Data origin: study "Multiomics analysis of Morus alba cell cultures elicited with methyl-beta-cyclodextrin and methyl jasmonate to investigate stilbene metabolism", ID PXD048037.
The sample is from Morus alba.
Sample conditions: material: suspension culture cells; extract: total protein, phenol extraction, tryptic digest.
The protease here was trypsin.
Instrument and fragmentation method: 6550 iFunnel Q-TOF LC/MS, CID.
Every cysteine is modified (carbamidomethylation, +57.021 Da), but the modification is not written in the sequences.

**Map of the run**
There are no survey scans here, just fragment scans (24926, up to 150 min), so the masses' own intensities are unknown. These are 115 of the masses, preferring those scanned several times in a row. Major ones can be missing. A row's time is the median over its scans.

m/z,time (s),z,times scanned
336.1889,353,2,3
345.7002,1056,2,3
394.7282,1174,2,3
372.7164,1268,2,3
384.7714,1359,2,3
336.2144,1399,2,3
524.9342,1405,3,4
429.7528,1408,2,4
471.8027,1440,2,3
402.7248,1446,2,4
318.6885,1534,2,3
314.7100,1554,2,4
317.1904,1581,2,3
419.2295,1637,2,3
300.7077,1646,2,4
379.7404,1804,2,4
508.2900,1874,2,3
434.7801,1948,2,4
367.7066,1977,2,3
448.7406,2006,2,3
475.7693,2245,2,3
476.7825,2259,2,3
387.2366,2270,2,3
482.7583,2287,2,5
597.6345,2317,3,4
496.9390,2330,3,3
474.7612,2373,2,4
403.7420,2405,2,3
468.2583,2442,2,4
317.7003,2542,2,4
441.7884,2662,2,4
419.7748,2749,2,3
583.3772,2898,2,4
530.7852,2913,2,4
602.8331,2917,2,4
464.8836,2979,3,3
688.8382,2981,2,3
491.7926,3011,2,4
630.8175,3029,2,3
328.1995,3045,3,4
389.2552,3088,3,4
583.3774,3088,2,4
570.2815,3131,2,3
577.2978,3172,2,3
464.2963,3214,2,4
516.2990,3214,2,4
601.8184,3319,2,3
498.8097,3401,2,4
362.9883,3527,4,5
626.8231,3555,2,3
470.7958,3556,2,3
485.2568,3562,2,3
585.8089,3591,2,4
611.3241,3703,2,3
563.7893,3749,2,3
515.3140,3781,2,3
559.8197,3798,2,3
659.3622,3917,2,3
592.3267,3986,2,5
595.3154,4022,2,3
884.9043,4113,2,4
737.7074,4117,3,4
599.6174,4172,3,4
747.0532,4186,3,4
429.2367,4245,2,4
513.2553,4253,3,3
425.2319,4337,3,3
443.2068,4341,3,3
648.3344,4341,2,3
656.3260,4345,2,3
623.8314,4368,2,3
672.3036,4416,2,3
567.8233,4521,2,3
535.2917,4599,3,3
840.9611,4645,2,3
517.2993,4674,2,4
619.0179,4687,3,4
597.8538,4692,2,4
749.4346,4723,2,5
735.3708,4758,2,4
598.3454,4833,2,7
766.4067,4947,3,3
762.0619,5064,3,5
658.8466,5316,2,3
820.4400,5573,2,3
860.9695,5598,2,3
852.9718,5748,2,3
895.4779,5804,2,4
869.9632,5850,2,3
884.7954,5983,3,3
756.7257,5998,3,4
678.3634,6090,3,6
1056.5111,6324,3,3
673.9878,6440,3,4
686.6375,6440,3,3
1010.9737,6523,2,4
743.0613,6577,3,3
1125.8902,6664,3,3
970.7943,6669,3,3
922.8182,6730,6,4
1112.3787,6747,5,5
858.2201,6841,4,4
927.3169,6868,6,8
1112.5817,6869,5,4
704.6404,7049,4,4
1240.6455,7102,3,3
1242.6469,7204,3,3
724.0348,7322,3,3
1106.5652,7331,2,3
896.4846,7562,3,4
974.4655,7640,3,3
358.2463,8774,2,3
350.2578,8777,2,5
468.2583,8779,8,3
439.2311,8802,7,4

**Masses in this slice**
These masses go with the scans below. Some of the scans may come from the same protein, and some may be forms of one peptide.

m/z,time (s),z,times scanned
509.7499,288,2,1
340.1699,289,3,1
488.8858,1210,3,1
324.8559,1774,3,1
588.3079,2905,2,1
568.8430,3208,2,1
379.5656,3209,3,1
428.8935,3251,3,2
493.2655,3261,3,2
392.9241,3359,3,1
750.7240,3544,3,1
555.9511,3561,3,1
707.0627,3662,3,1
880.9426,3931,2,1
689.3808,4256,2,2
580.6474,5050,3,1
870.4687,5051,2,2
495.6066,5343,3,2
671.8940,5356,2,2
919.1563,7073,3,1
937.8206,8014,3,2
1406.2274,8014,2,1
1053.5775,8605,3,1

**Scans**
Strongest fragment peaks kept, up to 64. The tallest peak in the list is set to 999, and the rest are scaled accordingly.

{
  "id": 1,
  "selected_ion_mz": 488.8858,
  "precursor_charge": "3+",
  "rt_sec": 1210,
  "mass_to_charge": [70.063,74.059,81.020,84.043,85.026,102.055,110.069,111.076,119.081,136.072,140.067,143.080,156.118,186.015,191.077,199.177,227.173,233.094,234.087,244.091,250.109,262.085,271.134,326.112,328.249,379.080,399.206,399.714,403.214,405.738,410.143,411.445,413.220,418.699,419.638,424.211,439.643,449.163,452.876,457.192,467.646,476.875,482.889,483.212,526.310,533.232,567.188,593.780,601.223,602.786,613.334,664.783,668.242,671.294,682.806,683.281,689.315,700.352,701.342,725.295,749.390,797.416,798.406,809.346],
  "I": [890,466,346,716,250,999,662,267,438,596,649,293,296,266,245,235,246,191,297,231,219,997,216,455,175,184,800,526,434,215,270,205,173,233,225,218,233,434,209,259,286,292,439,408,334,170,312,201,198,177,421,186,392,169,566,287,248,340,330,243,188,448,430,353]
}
Assignment: TCYNEPSSLHEK
Reliability: very strong
Lower-ranked matches: none in contention
Assignments:
mz,ion
74.059,y(1)++
413.220,y(3)
613.334,y(5)
700.352,y(6)
797.416,y(7)
399.206,y(7)++
262.085,b(2)
668.242,b(5)
593.780,y(10)-NH3++
234.087,a(2)
482.889,prec-H2O+++
483.212,prec-NH3+++
567.188,internal CYNE
70.063,immonium P
84.043,immonium E-H2O
102.055,immonium E
110.069,immonium H

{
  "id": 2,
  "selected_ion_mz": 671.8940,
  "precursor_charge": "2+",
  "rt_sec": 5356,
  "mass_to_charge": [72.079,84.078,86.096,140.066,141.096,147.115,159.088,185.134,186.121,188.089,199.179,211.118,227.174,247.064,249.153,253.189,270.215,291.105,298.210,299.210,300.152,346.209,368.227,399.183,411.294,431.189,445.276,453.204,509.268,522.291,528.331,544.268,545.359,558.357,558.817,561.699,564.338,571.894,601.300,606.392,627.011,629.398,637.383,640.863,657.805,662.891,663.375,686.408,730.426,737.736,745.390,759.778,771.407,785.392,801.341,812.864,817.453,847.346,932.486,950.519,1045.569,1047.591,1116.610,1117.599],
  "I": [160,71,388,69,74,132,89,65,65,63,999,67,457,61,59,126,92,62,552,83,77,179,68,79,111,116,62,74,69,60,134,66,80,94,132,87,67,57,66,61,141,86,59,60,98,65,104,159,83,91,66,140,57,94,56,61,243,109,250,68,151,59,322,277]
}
Assignment: LIALDMGALVAGAK
Reliability: very strong
Lower-ranked matches: none in contention
Assignments:
mz,ion
147.115,y(1)
346.209,y(4)
445.276,y(5)
558.357,y(6)
629.398,y(7)
686.408,y(8)
817.453,y(9)
932.486,y(10)
1045.569,y(11)
1116.610,y(12)
558.817,y(12)++
227.174,b(2)
298.210,b(3)
411.294,b(4)
199.179,a(2)
270.215,a(3)
662.891,prec-H2O++
663.375,prec-NH3++
300.152,internal ALD
72.079,immonium V
86.096,immonium L/I

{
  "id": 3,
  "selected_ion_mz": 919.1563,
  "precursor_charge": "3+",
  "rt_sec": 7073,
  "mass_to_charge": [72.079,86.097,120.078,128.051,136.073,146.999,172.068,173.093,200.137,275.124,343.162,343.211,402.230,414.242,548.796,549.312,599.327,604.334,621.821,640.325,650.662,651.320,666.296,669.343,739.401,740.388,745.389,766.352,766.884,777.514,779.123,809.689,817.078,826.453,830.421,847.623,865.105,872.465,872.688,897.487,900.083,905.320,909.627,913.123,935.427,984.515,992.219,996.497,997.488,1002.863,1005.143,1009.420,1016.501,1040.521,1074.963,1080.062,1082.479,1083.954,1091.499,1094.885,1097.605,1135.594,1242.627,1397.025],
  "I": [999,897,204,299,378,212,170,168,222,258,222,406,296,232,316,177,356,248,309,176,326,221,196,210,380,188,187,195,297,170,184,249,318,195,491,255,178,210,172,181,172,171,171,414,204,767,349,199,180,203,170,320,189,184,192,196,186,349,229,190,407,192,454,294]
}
Assignment: AGVNPSLVQEVFFGNVLSANLGQAPAR
Reliability: strong
Lower-ranked matches: none in contention
Assignments:
mz,ion
343.211,y(3)
414.242,y(4)
599.327,y(6)
826.453,y(8)
897.487,y(9)
984.515,y(10)
1097.605,y(11)
549.312,y(11)++
872.465,y(17)-NH3++
200.137,a(3)
72.079,immonium V
86.097,immonium L/I
120.078,immonium F

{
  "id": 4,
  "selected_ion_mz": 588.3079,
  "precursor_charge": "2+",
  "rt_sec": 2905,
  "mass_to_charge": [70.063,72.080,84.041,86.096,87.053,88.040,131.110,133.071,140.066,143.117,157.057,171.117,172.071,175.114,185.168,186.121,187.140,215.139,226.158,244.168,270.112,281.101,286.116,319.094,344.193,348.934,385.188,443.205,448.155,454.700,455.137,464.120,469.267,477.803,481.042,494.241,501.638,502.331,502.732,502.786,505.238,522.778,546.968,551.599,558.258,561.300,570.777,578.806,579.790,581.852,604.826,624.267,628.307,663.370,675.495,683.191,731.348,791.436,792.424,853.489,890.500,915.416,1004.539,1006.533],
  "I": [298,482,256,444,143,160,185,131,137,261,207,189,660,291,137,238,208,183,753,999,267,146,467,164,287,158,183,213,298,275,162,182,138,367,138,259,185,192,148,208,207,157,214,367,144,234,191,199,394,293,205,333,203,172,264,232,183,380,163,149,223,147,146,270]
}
Assignment: NGNVDTAFIPK
Reliability: strong
Lower-ranked matches: none in contention
Assignments:
mz,ion
244.168,y(2)
791.436,y(7)
890.500,y(8)
1004.539,y(9)
172.071,b(2)
286.116,b(3)
385.188,b(4)
522.778,y(10)-NH3++
915.416,b(9)-NH3
579.790,prec-NH3++
70.063,immonium P
72.080,immonium V
86.096,immonium L/I
88.040,immonium D

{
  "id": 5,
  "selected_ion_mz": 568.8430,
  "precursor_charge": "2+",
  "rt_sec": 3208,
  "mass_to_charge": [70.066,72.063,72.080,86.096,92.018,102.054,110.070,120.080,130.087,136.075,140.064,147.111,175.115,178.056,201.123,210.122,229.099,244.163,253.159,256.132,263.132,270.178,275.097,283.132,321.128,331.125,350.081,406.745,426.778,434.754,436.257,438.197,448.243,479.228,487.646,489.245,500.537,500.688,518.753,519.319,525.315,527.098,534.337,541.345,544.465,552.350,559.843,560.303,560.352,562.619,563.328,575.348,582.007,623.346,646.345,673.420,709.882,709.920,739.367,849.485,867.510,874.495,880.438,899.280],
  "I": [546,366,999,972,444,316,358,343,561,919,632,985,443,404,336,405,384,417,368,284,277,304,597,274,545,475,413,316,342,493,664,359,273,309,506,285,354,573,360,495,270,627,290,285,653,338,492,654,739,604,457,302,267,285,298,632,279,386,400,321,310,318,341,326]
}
Assignment: VGIGHVSIGGLK
Reliability: strong
Lower-ranked matches: none in contention
Assignments:
mz,ion
147.111,y(1)
673.420,y(7)
867.510,y(9)
270.178,b(3)
563.328,b(6)
130.087,y(1)-NH3
849.485,y(9)-H2O
559.843,prec-H2O++
72.080,immonium V
86.096,immonium L/I
110.070,immonium H

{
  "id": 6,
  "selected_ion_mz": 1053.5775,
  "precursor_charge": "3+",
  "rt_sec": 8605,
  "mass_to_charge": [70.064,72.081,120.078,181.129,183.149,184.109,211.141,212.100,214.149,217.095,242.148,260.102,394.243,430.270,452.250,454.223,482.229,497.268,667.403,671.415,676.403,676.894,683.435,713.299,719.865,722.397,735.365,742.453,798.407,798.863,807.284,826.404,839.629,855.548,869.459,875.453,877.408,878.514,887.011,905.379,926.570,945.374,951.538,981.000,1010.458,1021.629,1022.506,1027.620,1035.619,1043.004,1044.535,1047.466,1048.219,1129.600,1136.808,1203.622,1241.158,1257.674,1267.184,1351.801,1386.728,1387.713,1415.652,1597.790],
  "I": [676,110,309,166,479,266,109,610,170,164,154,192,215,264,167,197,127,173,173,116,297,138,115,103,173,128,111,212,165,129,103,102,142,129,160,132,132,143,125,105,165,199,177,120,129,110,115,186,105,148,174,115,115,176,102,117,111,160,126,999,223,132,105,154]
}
Assignment: LLPLMDWLFQEPNPIPLNTALAQLGVVR
Reliability: strong
Lower-ranked matches: none in contention
Assignments:
mz,ion
430.270,y(4)
671.415,y(6)
742.453,y(7)
855.548,y(8)
926.570,y(9)
1027.620,y(10)
1351.801,y(13)
676.403,y(13)++
887.011,y(17)++
951.538,y(18)++
869.459,b(7)
1129.600,b(9)
1257.674,b(10)
1386.728,b(11)
1597.790,b(13)
667.403,y(13)-H2O++
878.514,y(17)-NH3++
183.149,internal LP-CO
211.141,internal LP
212.100,internal PN
242.148,internal QL
497.268,internal PLNTA
70.064,immonium P
72.081,immonium V
120.078,immonium F

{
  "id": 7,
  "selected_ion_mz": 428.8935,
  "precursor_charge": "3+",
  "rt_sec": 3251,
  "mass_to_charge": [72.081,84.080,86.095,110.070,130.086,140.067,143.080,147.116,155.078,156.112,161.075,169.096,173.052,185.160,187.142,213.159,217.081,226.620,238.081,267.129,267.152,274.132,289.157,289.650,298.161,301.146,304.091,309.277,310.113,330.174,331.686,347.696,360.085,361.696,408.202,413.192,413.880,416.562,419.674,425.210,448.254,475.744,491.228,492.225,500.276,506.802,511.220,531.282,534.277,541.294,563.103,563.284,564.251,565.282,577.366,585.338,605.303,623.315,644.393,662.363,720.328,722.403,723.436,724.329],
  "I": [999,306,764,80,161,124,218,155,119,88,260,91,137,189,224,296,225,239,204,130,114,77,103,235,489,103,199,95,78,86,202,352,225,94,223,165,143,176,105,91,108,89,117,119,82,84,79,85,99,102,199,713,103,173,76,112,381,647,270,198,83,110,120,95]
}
Assignment: LGHDSLVDGMLK
Reliability: strong
Lower-ranked matches: none in contention
Assignments:
mz,ion
448.254,y(4)
563.284,y(5)
662.363,y(6)
331.686,y(6)++
623.315,b(6)
361.696,b(7)++
130.086,y(1)-NH3
492.225,b(5)-H2O
605.303,b(6)-H2O
310.113,internal GHD
72.081,immonium V
84.080,immonium K-NH3
86.095,immonium L/I
110.070,immonium H

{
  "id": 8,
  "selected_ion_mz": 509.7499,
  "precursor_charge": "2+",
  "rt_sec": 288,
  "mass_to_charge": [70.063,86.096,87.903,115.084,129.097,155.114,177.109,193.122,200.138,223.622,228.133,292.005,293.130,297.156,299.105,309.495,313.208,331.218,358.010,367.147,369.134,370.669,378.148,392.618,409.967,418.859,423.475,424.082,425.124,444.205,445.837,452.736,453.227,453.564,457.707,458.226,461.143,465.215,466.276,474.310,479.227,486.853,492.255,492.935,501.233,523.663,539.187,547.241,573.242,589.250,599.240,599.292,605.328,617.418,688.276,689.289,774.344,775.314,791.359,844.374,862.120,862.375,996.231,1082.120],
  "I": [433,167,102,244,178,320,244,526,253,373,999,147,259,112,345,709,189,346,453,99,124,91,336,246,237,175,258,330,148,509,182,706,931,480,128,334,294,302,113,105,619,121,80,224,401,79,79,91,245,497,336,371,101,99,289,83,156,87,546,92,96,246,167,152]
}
Assignment: NLSEEDRR
Reliability: strong
Lower-ranked matches: none in contention
Assignments:
mz,ion
331.218,y(2)
791.359,y(6)
228.133,b(2)
444.205,b(4)
573.242,b(5)
688.276,b(6)
844.374,b(7)
313.208,y(2)-H2O
297.156,b(3)-H2O
200.138,a(2)
501.233,prec-NH3++
86.096,immonium L/I

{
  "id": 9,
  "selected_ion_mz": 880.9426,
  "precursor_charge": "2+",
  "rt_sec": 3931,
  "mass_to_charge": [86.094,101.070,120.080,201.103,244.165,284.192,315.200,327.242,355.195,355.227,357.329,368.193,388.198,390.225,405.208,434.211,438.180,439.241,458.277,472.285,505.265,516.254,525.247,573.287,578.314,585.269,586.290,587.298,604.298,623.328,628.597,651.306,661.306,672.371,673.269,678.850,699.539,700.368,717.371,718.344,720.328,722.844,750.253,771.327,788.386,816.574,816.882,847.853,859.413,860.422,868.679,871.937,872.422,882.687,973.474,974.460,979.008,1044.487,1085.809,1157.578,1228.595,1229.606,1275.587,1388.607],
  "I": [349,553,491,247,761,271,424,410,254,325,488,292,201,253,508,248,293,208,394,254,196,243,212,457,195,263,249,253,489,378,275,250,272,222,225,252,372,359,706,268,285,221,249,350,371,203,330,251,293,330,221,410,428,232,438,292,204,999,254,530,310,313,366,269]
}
Assignment: GIFSQAIANAAGSEEAPK
Reliability: very strong
Lower-ranked matches: none in contention
Assignments:
mz,ion
244.165,y(2)
315.200,y(3)
573.287,y(5)
788.386,y(8)
859.413,y(9)
973.474,y(10)
1044.487,y(11)
1157.578,y(12)
1228.595,y(13)
678.850,y(14)++
405.208,b(4)
604.298,b(6)
516.254,b(5)-NH3
586.290,b(6)-H2O
700.368,b(7)-NH3
871.937,prec-H2O++
872.422,prec-NH3++
86.094,immonium L/I
101.070,immonium Q
120.080,immonium F
1229.606,y(13) isotope

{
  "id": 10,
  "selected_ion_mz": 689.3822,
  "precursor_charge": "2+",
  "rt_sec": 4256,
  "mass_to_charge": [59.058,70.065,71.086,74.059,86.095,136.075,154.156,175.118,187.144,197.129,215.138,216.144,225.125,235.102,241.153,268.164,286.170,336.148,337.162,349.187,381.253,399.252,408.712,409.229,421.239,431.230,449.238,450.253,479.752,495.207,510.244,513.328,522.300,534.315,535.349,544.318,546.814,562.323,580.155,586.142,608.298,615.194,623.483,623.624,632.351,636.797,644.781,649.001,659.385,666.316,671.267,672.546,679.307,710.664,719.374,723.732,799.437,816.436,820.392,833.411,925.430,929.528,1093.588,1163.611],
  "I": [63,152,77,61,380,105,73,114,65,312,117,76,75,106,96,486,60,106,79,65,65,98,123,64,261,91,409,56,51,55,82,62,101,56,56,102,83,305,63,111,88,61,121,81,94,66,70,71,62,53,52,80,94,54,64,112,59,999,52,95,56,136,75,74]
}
Assignment: ITAYLPSGGPFVR
Reliability: very strong
Lower-ranked matches: none in contention
Assignments:
mz,ion
175.118,y(1)
632.351,y(6)
719.374,y(7)
816.436,y(8)
929.528,y(9)
1163.611,y(11)
215.138,b(2)
449.238,b(4)
562.323,b(5)
659.385,b(6)
197.129,b(2)-H2O
268.164,b(3)-H2O
431.230,b(4)-H2O
544.318,b(5)-H2O
187.144,a(2)
70.065,immonium P
74.059,immonium T
86.095,immonium L/I
136.075,immonium Y

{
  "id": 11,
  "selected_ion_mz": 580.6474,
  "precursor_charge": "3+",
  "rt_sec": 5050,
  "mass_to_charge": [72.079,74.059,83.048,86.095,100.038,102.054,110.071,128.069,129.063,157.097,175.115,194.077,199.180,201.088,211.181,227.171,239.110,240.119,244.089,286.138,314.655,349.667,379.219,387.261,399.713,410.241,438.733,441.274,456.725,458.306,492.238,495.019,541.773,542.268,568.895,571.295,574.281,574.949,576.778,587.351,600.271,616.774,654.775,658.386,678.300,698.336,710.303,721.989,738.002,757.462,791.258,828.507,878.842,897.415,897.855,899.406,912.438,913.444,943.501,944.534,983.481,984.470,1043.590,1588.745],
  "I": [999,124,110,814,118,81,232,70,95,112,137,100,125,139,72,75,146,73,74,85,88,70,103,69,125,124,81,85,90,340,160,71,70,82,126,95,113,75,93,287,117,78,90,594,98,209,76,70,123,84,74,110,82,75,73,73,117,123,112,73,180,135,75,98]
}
Assignment: VVGQDQAVDAVAEAVLR
Reliability: strong
Lower-ranked matches: none in contention
Assignments:
mz,ion
458.306,y(4)
587.351,y(5)
658.386,y(6)
757.462,y(7)
828.507,y(8)
698.336,b(7)
912.438,b(9)
983.481,b(10)
441.274,y(4)-NH3
157.097,internal VG
201.088,internal AE
286.138,internal AVD
72.079,immonium V
86.095,immonium L/I
102.054,immonium E
913.444,b(9) isotope

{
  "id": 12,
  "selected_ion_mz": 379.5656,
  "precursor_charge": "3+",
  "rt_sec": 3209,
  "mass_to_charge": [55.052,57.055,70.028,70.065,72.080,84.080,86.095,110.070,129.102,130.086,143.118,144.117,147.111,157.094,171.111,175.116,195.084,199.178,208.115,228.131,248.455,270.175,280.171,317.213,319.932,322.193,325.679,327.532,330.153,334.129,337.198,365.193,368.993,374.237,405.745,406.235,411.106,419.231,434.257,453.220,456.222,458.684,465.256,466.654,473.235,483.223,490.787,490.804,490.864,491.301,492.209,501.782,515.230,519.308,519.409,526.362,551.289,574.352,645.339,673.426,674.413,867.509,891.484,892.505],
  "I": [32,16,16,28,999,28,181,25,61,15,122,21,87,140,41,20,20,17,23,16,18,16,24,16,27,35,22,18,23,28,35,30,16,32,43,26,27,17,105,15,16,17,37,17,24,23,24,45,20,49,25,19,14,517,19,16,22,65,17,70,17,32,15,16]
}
Same neutral mass as scan 5, at another charge and at about the same time. Recurring here: scan 5's y(1), y(7) and y(9).
Assignment: VGIGHVSIGGLK
Reliability: very strong
Lower-ranked matches: none in contention
Assignments:
mz,ion
147.111,y(1)
317.213,y(3)
374.237,y(4)
574.352,y(6)
673.426,y(7)
405.745,y(8)++
867.509,y(9)
434.257,y(9)++
490.804,y(10)++
327.532,y(10)+++
519.308,y(11)++
157.094,b(2)
325.679,b(7)++
130.086,y(1)-NH3
129.102,a(2)
143.118,internal GI-CO
171.111,internal GI
365.193,internal GIGH
72.080,immonium V
84.080,immonium K-NH3
86.095,immonium L/I
110.070,immonium H

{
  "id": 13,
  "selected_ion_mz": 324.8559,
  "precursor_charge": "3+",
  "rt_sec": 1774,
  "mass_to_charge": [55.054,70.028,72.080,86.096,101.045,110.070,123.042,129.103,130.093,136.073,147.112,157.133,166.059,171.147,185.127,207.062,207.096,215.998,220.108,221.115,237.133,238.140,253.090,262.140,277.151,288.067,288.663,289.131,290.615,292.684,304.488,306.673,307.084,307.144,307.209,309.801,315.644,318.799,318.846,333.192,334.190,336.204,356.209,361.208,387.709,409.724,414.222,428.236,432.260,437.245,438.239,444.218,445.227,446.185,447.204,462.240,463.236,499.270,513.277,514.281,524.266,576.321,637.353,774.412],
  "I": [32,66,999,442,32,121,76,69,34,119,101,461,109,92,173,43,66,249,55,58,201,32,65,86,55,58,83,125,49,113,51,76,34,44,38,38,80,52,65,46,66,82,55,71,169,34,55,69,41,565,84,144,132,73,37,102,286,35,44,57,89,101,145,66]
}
Assignment: VVHIYVDK
Reliability: very strong
Lower-ranked matches: none in contention
Assignments:
mz,ion
147.112,y(1)
262.140,y(2)
361.208,y(3)
524.266,y(4)
637.353,y(5)
774.412,y(6)
387.709,y(6)++
437.245,y(7)++
336.204,b(3)
306.673,b(5)++
356.209,b(6)++
129.103,y(1)-H2O
428.236,y(7)-H2O++
171.147,a(2)
318.846,prec-H2O+++
237.133,internal VH
513.277,internal VHIY
72.080,immonium V
86.096,immonium L/I
110.070,immonium H
136.073,immonium Y

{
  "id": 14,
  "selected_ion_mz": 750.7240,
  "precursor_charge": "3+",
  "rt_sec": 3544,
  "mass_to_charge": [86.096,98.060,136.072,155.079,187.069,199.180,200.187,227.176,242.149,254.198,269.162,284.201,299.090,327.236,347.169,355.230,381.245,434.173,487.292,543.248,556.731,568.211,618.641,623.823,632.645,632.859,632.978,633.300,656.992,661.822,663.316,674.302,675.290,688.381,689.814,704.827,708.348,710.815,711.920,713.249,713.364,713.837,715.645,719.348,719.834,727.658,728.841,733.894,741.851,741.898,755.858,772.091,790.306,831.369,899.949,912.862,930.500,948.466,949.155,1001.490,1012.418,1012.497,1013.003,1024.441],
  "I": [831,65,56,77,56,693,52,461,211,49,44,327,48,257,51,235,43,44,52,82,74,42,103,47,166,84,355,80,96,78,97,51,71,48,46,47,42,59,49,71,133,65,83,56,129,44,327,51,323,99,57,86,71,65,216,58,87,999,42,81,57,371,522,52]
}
Assignment: LIGAPPGYVGHEEGGQLTEAVR
Reliability: strong
Lower-ranked matches: none in contention
Assignments:
mz,ion
930.500,y(9)
663.316,y(12)++
899.949,y(17)++
948.466,y(18)++
1012.497,y(20)++
227.176,b(2)
284.201,b(3)
355.230,b(4)
199.180,a(2)
242.149,internal QL
86.096,immonium L/I
1013.003,y(20)++ isotope

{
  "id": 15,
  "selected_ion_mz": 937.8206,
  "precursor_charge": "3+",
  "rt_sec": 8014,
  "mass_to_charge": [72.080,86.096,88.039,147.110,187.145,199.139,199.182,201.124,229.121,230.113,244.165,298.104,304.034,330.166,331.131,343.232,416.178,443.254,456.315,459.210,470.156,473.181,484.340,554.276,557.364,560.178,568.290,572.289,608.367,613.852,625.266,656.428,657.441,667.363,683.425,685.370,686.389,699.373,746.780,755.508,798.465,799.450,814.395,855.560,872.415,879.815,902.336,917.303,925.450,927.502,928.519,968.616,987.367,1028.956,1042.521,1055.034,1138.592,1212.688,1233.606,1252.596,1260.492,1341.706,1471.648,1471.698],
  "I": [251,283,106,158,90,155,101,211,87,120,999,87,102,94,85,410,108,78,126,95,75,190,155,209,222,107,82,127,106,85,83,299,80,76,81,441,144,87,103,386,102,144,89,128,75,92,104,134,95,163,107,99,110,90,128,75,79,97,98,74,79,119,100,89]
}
Assignment: LDITELLEDLDAEEDENVVVTLVPK
Reliability: very strong
Lower-ranked matches: none in contention
Assignments:
mz,ion
244.165,y(2)
343.232,y(3)
456.315,y(4)
557.364,y(5)
656.428,y(6)
755.508,y(7)
968.616,y(9)
1212.688,y(11)
1341.706,y(12)
229.121,b(2)
443.254,b(4)
572.289,b(5)
685.370,b(6)
798.465,b(7)
927.502,b(8)
1042.521,b(9)
1055.034,y(19)-H2O++
554.276,b(5)-H2O
667.363,b(6)-H2O
201.124,a(2)
330.166,internal DIT
459.210,internal DITE
72.080,immonium V
86.096,immonium L/I
88.039,immonium D

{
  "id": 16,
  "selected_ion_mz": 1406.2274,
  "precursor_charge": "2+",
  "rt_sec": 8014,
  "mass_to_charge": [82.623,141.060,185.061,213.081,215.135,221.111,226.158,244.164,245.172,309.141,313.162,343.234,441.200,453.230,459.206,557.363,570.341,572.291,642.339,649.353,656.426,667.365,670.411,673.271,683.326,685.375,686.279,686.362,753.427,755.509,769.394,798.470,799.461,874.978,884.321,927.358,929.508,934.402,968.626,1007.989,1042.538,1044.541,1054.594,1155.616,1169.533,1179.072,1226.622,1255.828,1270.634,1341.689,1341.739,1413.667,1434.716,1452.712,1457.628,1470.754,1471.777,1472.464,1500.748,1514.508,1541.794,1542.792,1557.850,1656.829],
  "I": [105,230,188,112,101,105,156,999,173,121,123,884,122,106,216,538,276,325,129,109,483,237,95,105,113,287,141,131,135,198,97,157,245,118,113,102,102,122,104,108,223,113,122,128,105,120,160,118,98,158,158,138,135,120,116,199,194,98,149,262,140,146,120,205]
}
The same neutral mass as scan 15, at another charge and at about the same time. Shared peaks include scan 15's b(7), b(9), y(2), y(3), y(5), y(6), y(7) and y(9).
Assignment: LDITELLEDLDAEEDENVVVTLVPK
Reliability: very strong
Lower-ranked matches: none in contention
Assignments:
mz,ion
244.164,y(2)
343.234,y(3)
557.363,y(5)
656.426,y(6)
755.509,y(7)
968.626,y(9)
1341.739,y(12)
1470.754,y(13)
1541.794,y(14)
1656.829,y(15)
572.291,b(5)
685.375,b(6)
798.470,b(7)
1042.538,b(9)
1155.616,b(10)
1270.634,b(11)
1341.689,b(12)
1226.622,y(22)-H2O++
667.365,b(6)-H2O
1452.712,b(13)-H2O
459.206,internal DITE
1542.792,y(14) isotope

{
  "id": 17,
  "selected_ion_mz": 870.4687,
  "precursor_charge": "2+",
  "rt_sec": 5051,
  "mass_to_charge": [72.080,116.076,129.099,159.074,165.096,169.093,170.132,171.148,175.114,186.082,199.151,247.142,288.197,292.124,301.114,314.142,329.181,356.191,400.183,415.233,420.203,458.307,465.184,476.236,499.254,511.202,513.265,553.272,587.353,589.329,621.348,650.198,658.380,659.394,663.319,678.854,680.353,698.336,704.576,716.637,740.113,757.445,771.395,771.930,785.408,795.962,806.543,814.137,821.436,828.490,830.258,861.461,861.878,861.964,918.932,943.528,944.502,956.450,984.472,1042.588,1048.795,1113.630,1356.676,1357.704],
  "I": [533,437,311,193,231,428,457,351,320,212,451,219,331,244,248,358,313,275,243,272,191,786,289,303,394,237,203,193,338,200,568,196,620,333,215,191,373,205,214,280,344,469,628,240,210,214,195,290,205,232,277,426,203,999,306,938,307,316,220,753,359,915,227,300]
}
Same neutral mass as scan 11, at another charge and at about the same time. Shared peaks include that scan's b(7), y(4), y(5), y(6), y(7) and y(8).
Assignment: VVGQDQAVDAVAEAVLR
Reliability: very strong
Lower-ranked matches: none in contention
Assignments:
mz,ion
458.307,y(4)
587.353,y(5)
658.380,y(6)
757.445,y(7)
828.490,y(8)
943.528,y(9)
1042.588,y(10)
1113.630,y(11)
621.348,y(12)++
678.854,y(13)++
771.395,y(15)++
499.254,b(5)
698.336,b(7)
171.148,a(2)
861.461,prec-H2O++
861.964,prec-NH3++
301.114,internal GQD
400.183,internal VGQD
72.080,immonium V

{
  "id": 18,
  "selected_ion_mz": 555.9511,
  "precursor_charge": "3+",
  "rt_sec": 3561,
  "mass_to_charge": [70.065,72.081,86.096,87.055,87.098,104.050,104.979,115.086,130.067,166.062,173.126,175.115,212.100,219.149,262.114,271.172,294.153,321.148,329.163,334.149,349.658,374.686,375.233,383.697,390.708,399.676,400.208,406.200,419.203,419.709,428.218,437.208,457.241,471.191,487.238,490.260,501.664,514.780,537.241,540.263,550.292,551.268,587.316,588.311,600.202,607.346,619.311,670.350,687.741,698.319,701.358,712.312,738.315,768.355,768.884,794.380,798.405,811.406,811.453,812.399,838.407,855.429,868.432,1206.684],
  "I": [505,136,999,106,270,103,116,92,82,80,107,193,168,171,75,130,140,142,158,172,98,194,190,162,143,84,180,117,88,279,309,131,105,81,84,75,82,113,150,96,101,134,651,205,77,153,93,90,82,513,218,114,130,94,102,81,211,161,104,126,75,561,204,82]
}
Assignment: EHGINFIGPNPDSIR
Reliability: very strong
Lower-ranked matches: none in contention
Assignments:
mz,ion
375.233,y(3)
490.260,y(4)
587.316,y(5)
701.358,y(6)
798.405,y(7)
855.429,y(8)
428.218,y(8)++
768.884,y(14)++
437.208,b(4)
551.268,b(5)
698.319,b(6)
811.406,b(7)
406.200,b(7)++
868.432,b(8)
540.263,b(10)++
271.172,y(2)-NH3
390.708,y(7)-H2O++
838.407,y(8)-NH3
419.709,y(8)-NH3++
419.203,b(4)-H2O
794.380,b(7)-NH3
212.100,internal PN
70.065,immonium P
86.096,immonium L/I
87.055,immonium N

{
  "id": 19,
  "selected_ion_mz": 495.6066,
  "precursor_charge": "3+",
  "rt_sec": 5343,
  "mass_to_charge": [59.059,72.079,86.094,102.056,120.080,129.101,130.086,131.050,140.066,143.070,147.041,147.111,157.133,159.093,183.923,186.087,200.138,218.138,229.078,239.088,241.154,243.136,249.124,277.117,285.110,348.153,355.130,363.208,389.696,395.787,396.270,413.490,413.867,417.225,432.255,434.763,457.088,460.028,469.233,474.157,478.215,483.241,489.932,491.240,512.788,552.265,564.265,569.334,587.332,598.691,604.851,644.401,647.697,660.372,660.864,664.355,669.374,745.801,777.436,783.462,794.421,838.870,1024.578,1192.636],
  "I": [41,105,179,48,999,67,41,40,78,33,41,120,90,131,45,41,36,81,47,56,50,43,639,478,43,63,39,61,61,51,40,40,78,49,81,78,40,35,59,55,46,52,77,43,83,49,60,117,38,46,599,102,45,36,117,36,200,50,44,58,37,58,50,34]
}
Assignment: FEALGWHVIWVK
Reliability: very strong
Lower-ranked matches: none in contention
Assignments:
mz,ion
147.111,y(1)
432.255,y(3)
644.401,y(5)
1024.578,y(8)
512.788,y(8)++
569.334,y(9)++
604.851,y(10)++
669.374,y(11)++
277.117,b(2)
348.153,b(3)
129.101,y(1)-H2O
130.086,y(1)-NH3
660.372,y(11)-H2O++
660.864,y(11)-NH3++
249.124,a(2)
489.932,prec-NH3+++
72.079,immonium V
86.094,immonium L/I
102.056,immonium E
120.080,immonium F
159.093,immonium W

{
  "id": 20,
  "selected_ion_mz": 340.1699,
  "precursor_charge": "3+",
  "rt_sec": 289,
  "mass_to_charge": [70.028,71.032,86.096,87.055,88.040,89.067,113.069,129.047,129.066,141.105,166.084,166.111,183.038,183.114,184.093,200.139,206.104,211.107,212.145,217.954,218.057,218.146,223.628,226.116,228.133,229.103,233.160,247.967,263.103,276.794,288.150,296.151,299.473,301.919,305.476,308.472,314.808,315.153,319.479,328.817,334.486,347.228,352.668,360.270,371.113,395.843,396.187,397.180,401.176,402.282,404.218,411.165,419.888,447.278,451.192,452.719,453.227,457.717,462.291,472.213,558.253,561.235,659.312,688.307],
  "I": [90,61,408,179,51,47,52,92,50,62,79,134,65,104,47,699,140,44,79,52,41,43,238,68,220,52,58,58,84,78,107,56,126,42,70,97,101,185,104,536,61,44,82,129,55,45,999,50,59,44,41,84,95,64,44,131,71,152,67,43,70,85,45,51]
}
Assignment: NLSEEDRR
Reliability: very strong
Lower-ranked matches: none in contention
Assignments:
mz,ion
166.111,y(2)++
223.628,y(3)++
288.150,y(4)++
352.668,y(5)++
396.187,y(6)++
452.719,y(7)++
228.133,b(2)
558.253,y(4)-NH3
211.107,b(2)-NH3
87.055,a(1)
200.139,a(2)
401.176,internal EDR
86.096,immonium L/I
88.040,immonium D

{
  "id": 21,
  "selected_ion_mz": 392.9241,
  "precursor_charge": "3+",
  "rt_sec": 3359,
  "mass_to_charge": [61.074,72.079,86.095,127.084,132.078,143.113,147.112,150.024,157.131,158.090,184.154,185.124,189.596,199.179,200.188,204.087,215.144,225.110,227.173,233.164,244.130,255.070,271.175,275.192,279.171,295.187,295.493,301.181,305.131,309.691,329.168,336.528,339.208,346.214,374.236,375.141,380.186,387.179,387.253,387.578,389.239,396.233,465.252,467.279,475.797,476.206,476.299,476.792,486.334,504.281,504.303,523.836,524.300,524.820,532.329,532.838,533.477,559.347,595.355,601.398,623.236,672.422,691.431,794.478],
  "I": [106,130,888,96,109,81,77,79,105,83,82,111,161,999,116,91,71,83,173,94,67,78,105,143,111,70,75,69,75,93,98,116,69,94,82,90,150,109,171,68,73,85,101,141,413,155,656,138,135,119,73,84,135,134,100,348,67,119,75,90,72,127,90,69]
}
Assignment: LLRPPNVVLR
Reliability: strong
Lower-ranked matches: none in contention
Assignments:
mz,ion
486.334,y(4)
794.478,y(7)
475.797,y(8)++
532.329,y(9)++
227.173,b(2)
691.431,b(6)
346.214,b(6)++
158.090,y(1)-NH3
271.175,y(2)-NH3
389.239,y(7)-NH3++
467.279,y(8)-NH3++
199.179,a(2)
465.252,internal RPPN
72.079,immonium V
86.095,immonium L/I

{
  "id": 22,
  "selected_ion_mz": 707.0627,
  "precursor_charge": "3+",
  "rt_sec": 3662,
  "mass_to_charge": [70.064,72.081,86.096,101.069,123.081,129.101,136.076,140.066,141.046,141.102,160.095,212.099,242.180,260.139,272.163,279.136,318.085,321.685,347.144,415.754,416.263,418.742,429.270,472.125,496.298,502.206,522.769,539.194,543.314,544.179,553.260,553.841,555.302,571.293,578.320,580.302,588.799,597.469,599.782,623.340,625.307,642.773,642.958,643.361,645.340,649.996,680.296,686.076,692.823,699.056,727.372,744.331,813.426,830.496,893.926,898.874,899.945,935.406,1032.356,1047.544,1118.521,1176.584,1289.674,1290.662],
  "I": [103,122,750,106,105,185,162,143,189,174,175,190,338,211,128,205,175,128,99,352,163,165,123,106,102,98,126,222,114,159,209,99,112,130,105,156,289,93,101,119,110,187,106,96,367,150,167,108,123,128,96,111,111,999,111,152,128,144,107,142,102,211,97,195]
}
Assignment: KLPSQSPPPDEIPASTTLIK
Reliability: weak
Lower-ranked matches: none in contention
Assignments:
mz,ion
830.496,y(8)
415.754,y(8)++
1047.544,b(10)
1176.584,b(11)
588.799,b(11)++
1289.674,b(12)
645.340,b(12)++
129.101,y(1)-H2O
429.270,internal TTLI
70.064,immonium P
86.096,immonium L/I
101.069,immonium Q

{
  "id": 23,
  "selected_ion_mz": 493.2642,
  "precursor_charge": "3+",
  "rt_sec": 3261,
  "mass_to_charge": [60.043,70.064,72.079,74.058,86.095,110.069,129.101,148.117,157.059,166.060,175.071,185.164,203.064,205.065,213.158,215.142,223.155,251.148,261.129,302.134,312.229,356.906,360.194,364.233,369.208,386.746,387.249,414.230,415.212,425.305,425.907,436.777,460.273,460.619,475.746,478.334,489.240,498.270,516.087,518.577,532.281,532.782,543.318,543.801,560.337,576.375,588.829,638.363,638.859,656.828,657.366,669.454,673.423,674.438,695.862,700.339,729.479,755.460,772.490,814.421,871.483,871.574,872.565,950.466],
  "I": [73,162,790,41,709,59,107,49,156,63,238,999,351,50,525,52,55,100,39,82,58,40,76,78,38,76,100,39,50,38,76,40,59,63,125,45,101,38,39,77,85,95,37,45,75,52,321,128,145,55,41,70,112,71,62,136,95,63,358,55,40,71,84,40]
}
Assignment: SDVLIHLPNEGQR
Reliability: very strong
Lower-ranked matches: none in contention
Assignments:
mz,ion
360.194,y(3)
489.240,y(4)
700.339,y(6)
950.466,y(8)
475.746,y(8)++
532.281,y(9)++
588.829,y(10)++
638.363,y(11)++
425.907,y(11)+++
695.862,y(12)++
203.064,b(2)
302.134,b(3)
415.212,b(4)
60.043,a(1)
175.071,a(2)
185.164,internal VL-CO
213.158,internal VL
223.155,internal IH-CO
251.148,internal IH
364.233,internal LIH
70.064,immonium P
72.079,immonium V
86.095,immonium L/I
110.069,immonium H
532.782,y(9)++ isotope
638.859,y(11)++ isotope

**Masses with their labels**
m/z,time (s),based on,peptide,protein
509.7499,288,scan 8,NLSEEDRR,Hsp70-binding protein 1 (W9RWP5)
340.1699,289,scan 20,NLSEEDRR,Hsp70-binding protein 1 (W9RWP5)
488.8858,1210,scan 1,TCYNEPSSLHEK,Hsp70-binding protein 1 (W9RWP5)
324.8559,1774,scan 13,VVHIYVDK,RNA-binding protein 39 (W9QGD1)
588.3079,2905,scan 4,NGNVDTAFIPK,Biotin carboxylase (W9RVM8)
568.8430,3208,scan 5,VGIGHVSIGGLK,Polyphenol oxidase (W9RDC2)
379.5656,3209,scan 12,VGIGHVSIGGLK,Polyphenol oxidase (W9RDC2)
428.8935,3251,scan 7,LGHDSLVDGMLK,AACT1
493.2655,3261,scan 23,SDVLIHLPNEGQR,Chaperone protein (W9RSC3)
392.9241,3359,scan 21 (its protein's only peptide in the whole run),LLRPPNVVLR,DCD domain-containing protein (W9RSQ4) (rests on one peptide)
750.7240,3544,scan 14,LIGAPPGYVGHEEGGQLTEAVR,Chaperone protein (W9RSC3)
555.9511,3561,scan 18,EHGINFIGPNPDSIR,Biotin carboxylase (W9RVM8)
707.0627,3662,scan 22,KLPSQSPPPDEIPASTTLIK (uncertain),"Chaperone protein (W9RSC3), if the peptide is right"
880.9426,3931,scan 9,GIFSQAIANAAGSEEAPK,Chaperone protein (W9RSC3)
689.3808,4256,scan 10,ITAYLPSGGPFVR,Biotin carboxylase (W9RVM8)
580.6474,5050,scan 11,VVGQDQAVDAVAEAVLR,Chaperone protein (W9RSC3)
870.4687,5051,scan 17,VVGQDQAVDAVAEAVLR,Chaperone protein (W9RSC3)
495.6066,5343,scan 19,FEALGWHVIWVK,transketolase (W9RGS5)
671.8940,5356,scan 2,LIALDMGALVAGAK,Chaperone protein (W9RSC3)
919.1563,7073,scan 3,AGVNPSLVQEVFFGNVLSANLGQAPAR,a variant or close relative of AACT1
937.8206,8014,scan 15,LDITELLEDLDAEEDENVVVTLVPK,Polyphenol oxidase (W9RDC2)
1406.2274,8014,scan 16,LDITELLEDLDAEEDENVVVTLVPK,Polyphenol oxidase (W9RDC2)
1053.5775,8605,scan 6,LLPLMDWLFQEPNPIPLNTALAQLGVVR,4-hydroxy-tetrahydrodipicolinate synthase (W9QS36)

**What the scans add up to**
- Scans 1, 8 and 20: 2 peptides of Hsp70-binding protein 1 (L484_009458, W9RWP5, Morus notabilis). These scans cover residues 27-34 and 307-318 of its 397 residues.
- Scans 2, 9, 11, 14, 17 and 23: 5 peptides of Chaperone protein (L484_004713, W9RSC3, Morus notabilis). These scans cover residues 44-61, 239-252, 571-587, 647-668 and 876-888 of its 911 residues. Scan 22 may belong here too.
- Scans 3 and 7: 2 peptides of Acetyl-CoA acetyltransferase 1 (AACT1, A0A1D8KVU8, Morus alba) or of its close relatives.
- Scans 4, 10 and 18: 3 peptides of Biotin carboxylase (L484_008219, W9RVM8, Morus notabilis). These scans cover residues 163-177, 421-433 and 499-509 of its 534 residues.
- Scans 5, 12, 15 and 16: 2 peptides of Polyphenol oxidase (L484_012131, W9RDC2, Morus notabilis). These scans cover residues 560-596 of its 601 residues.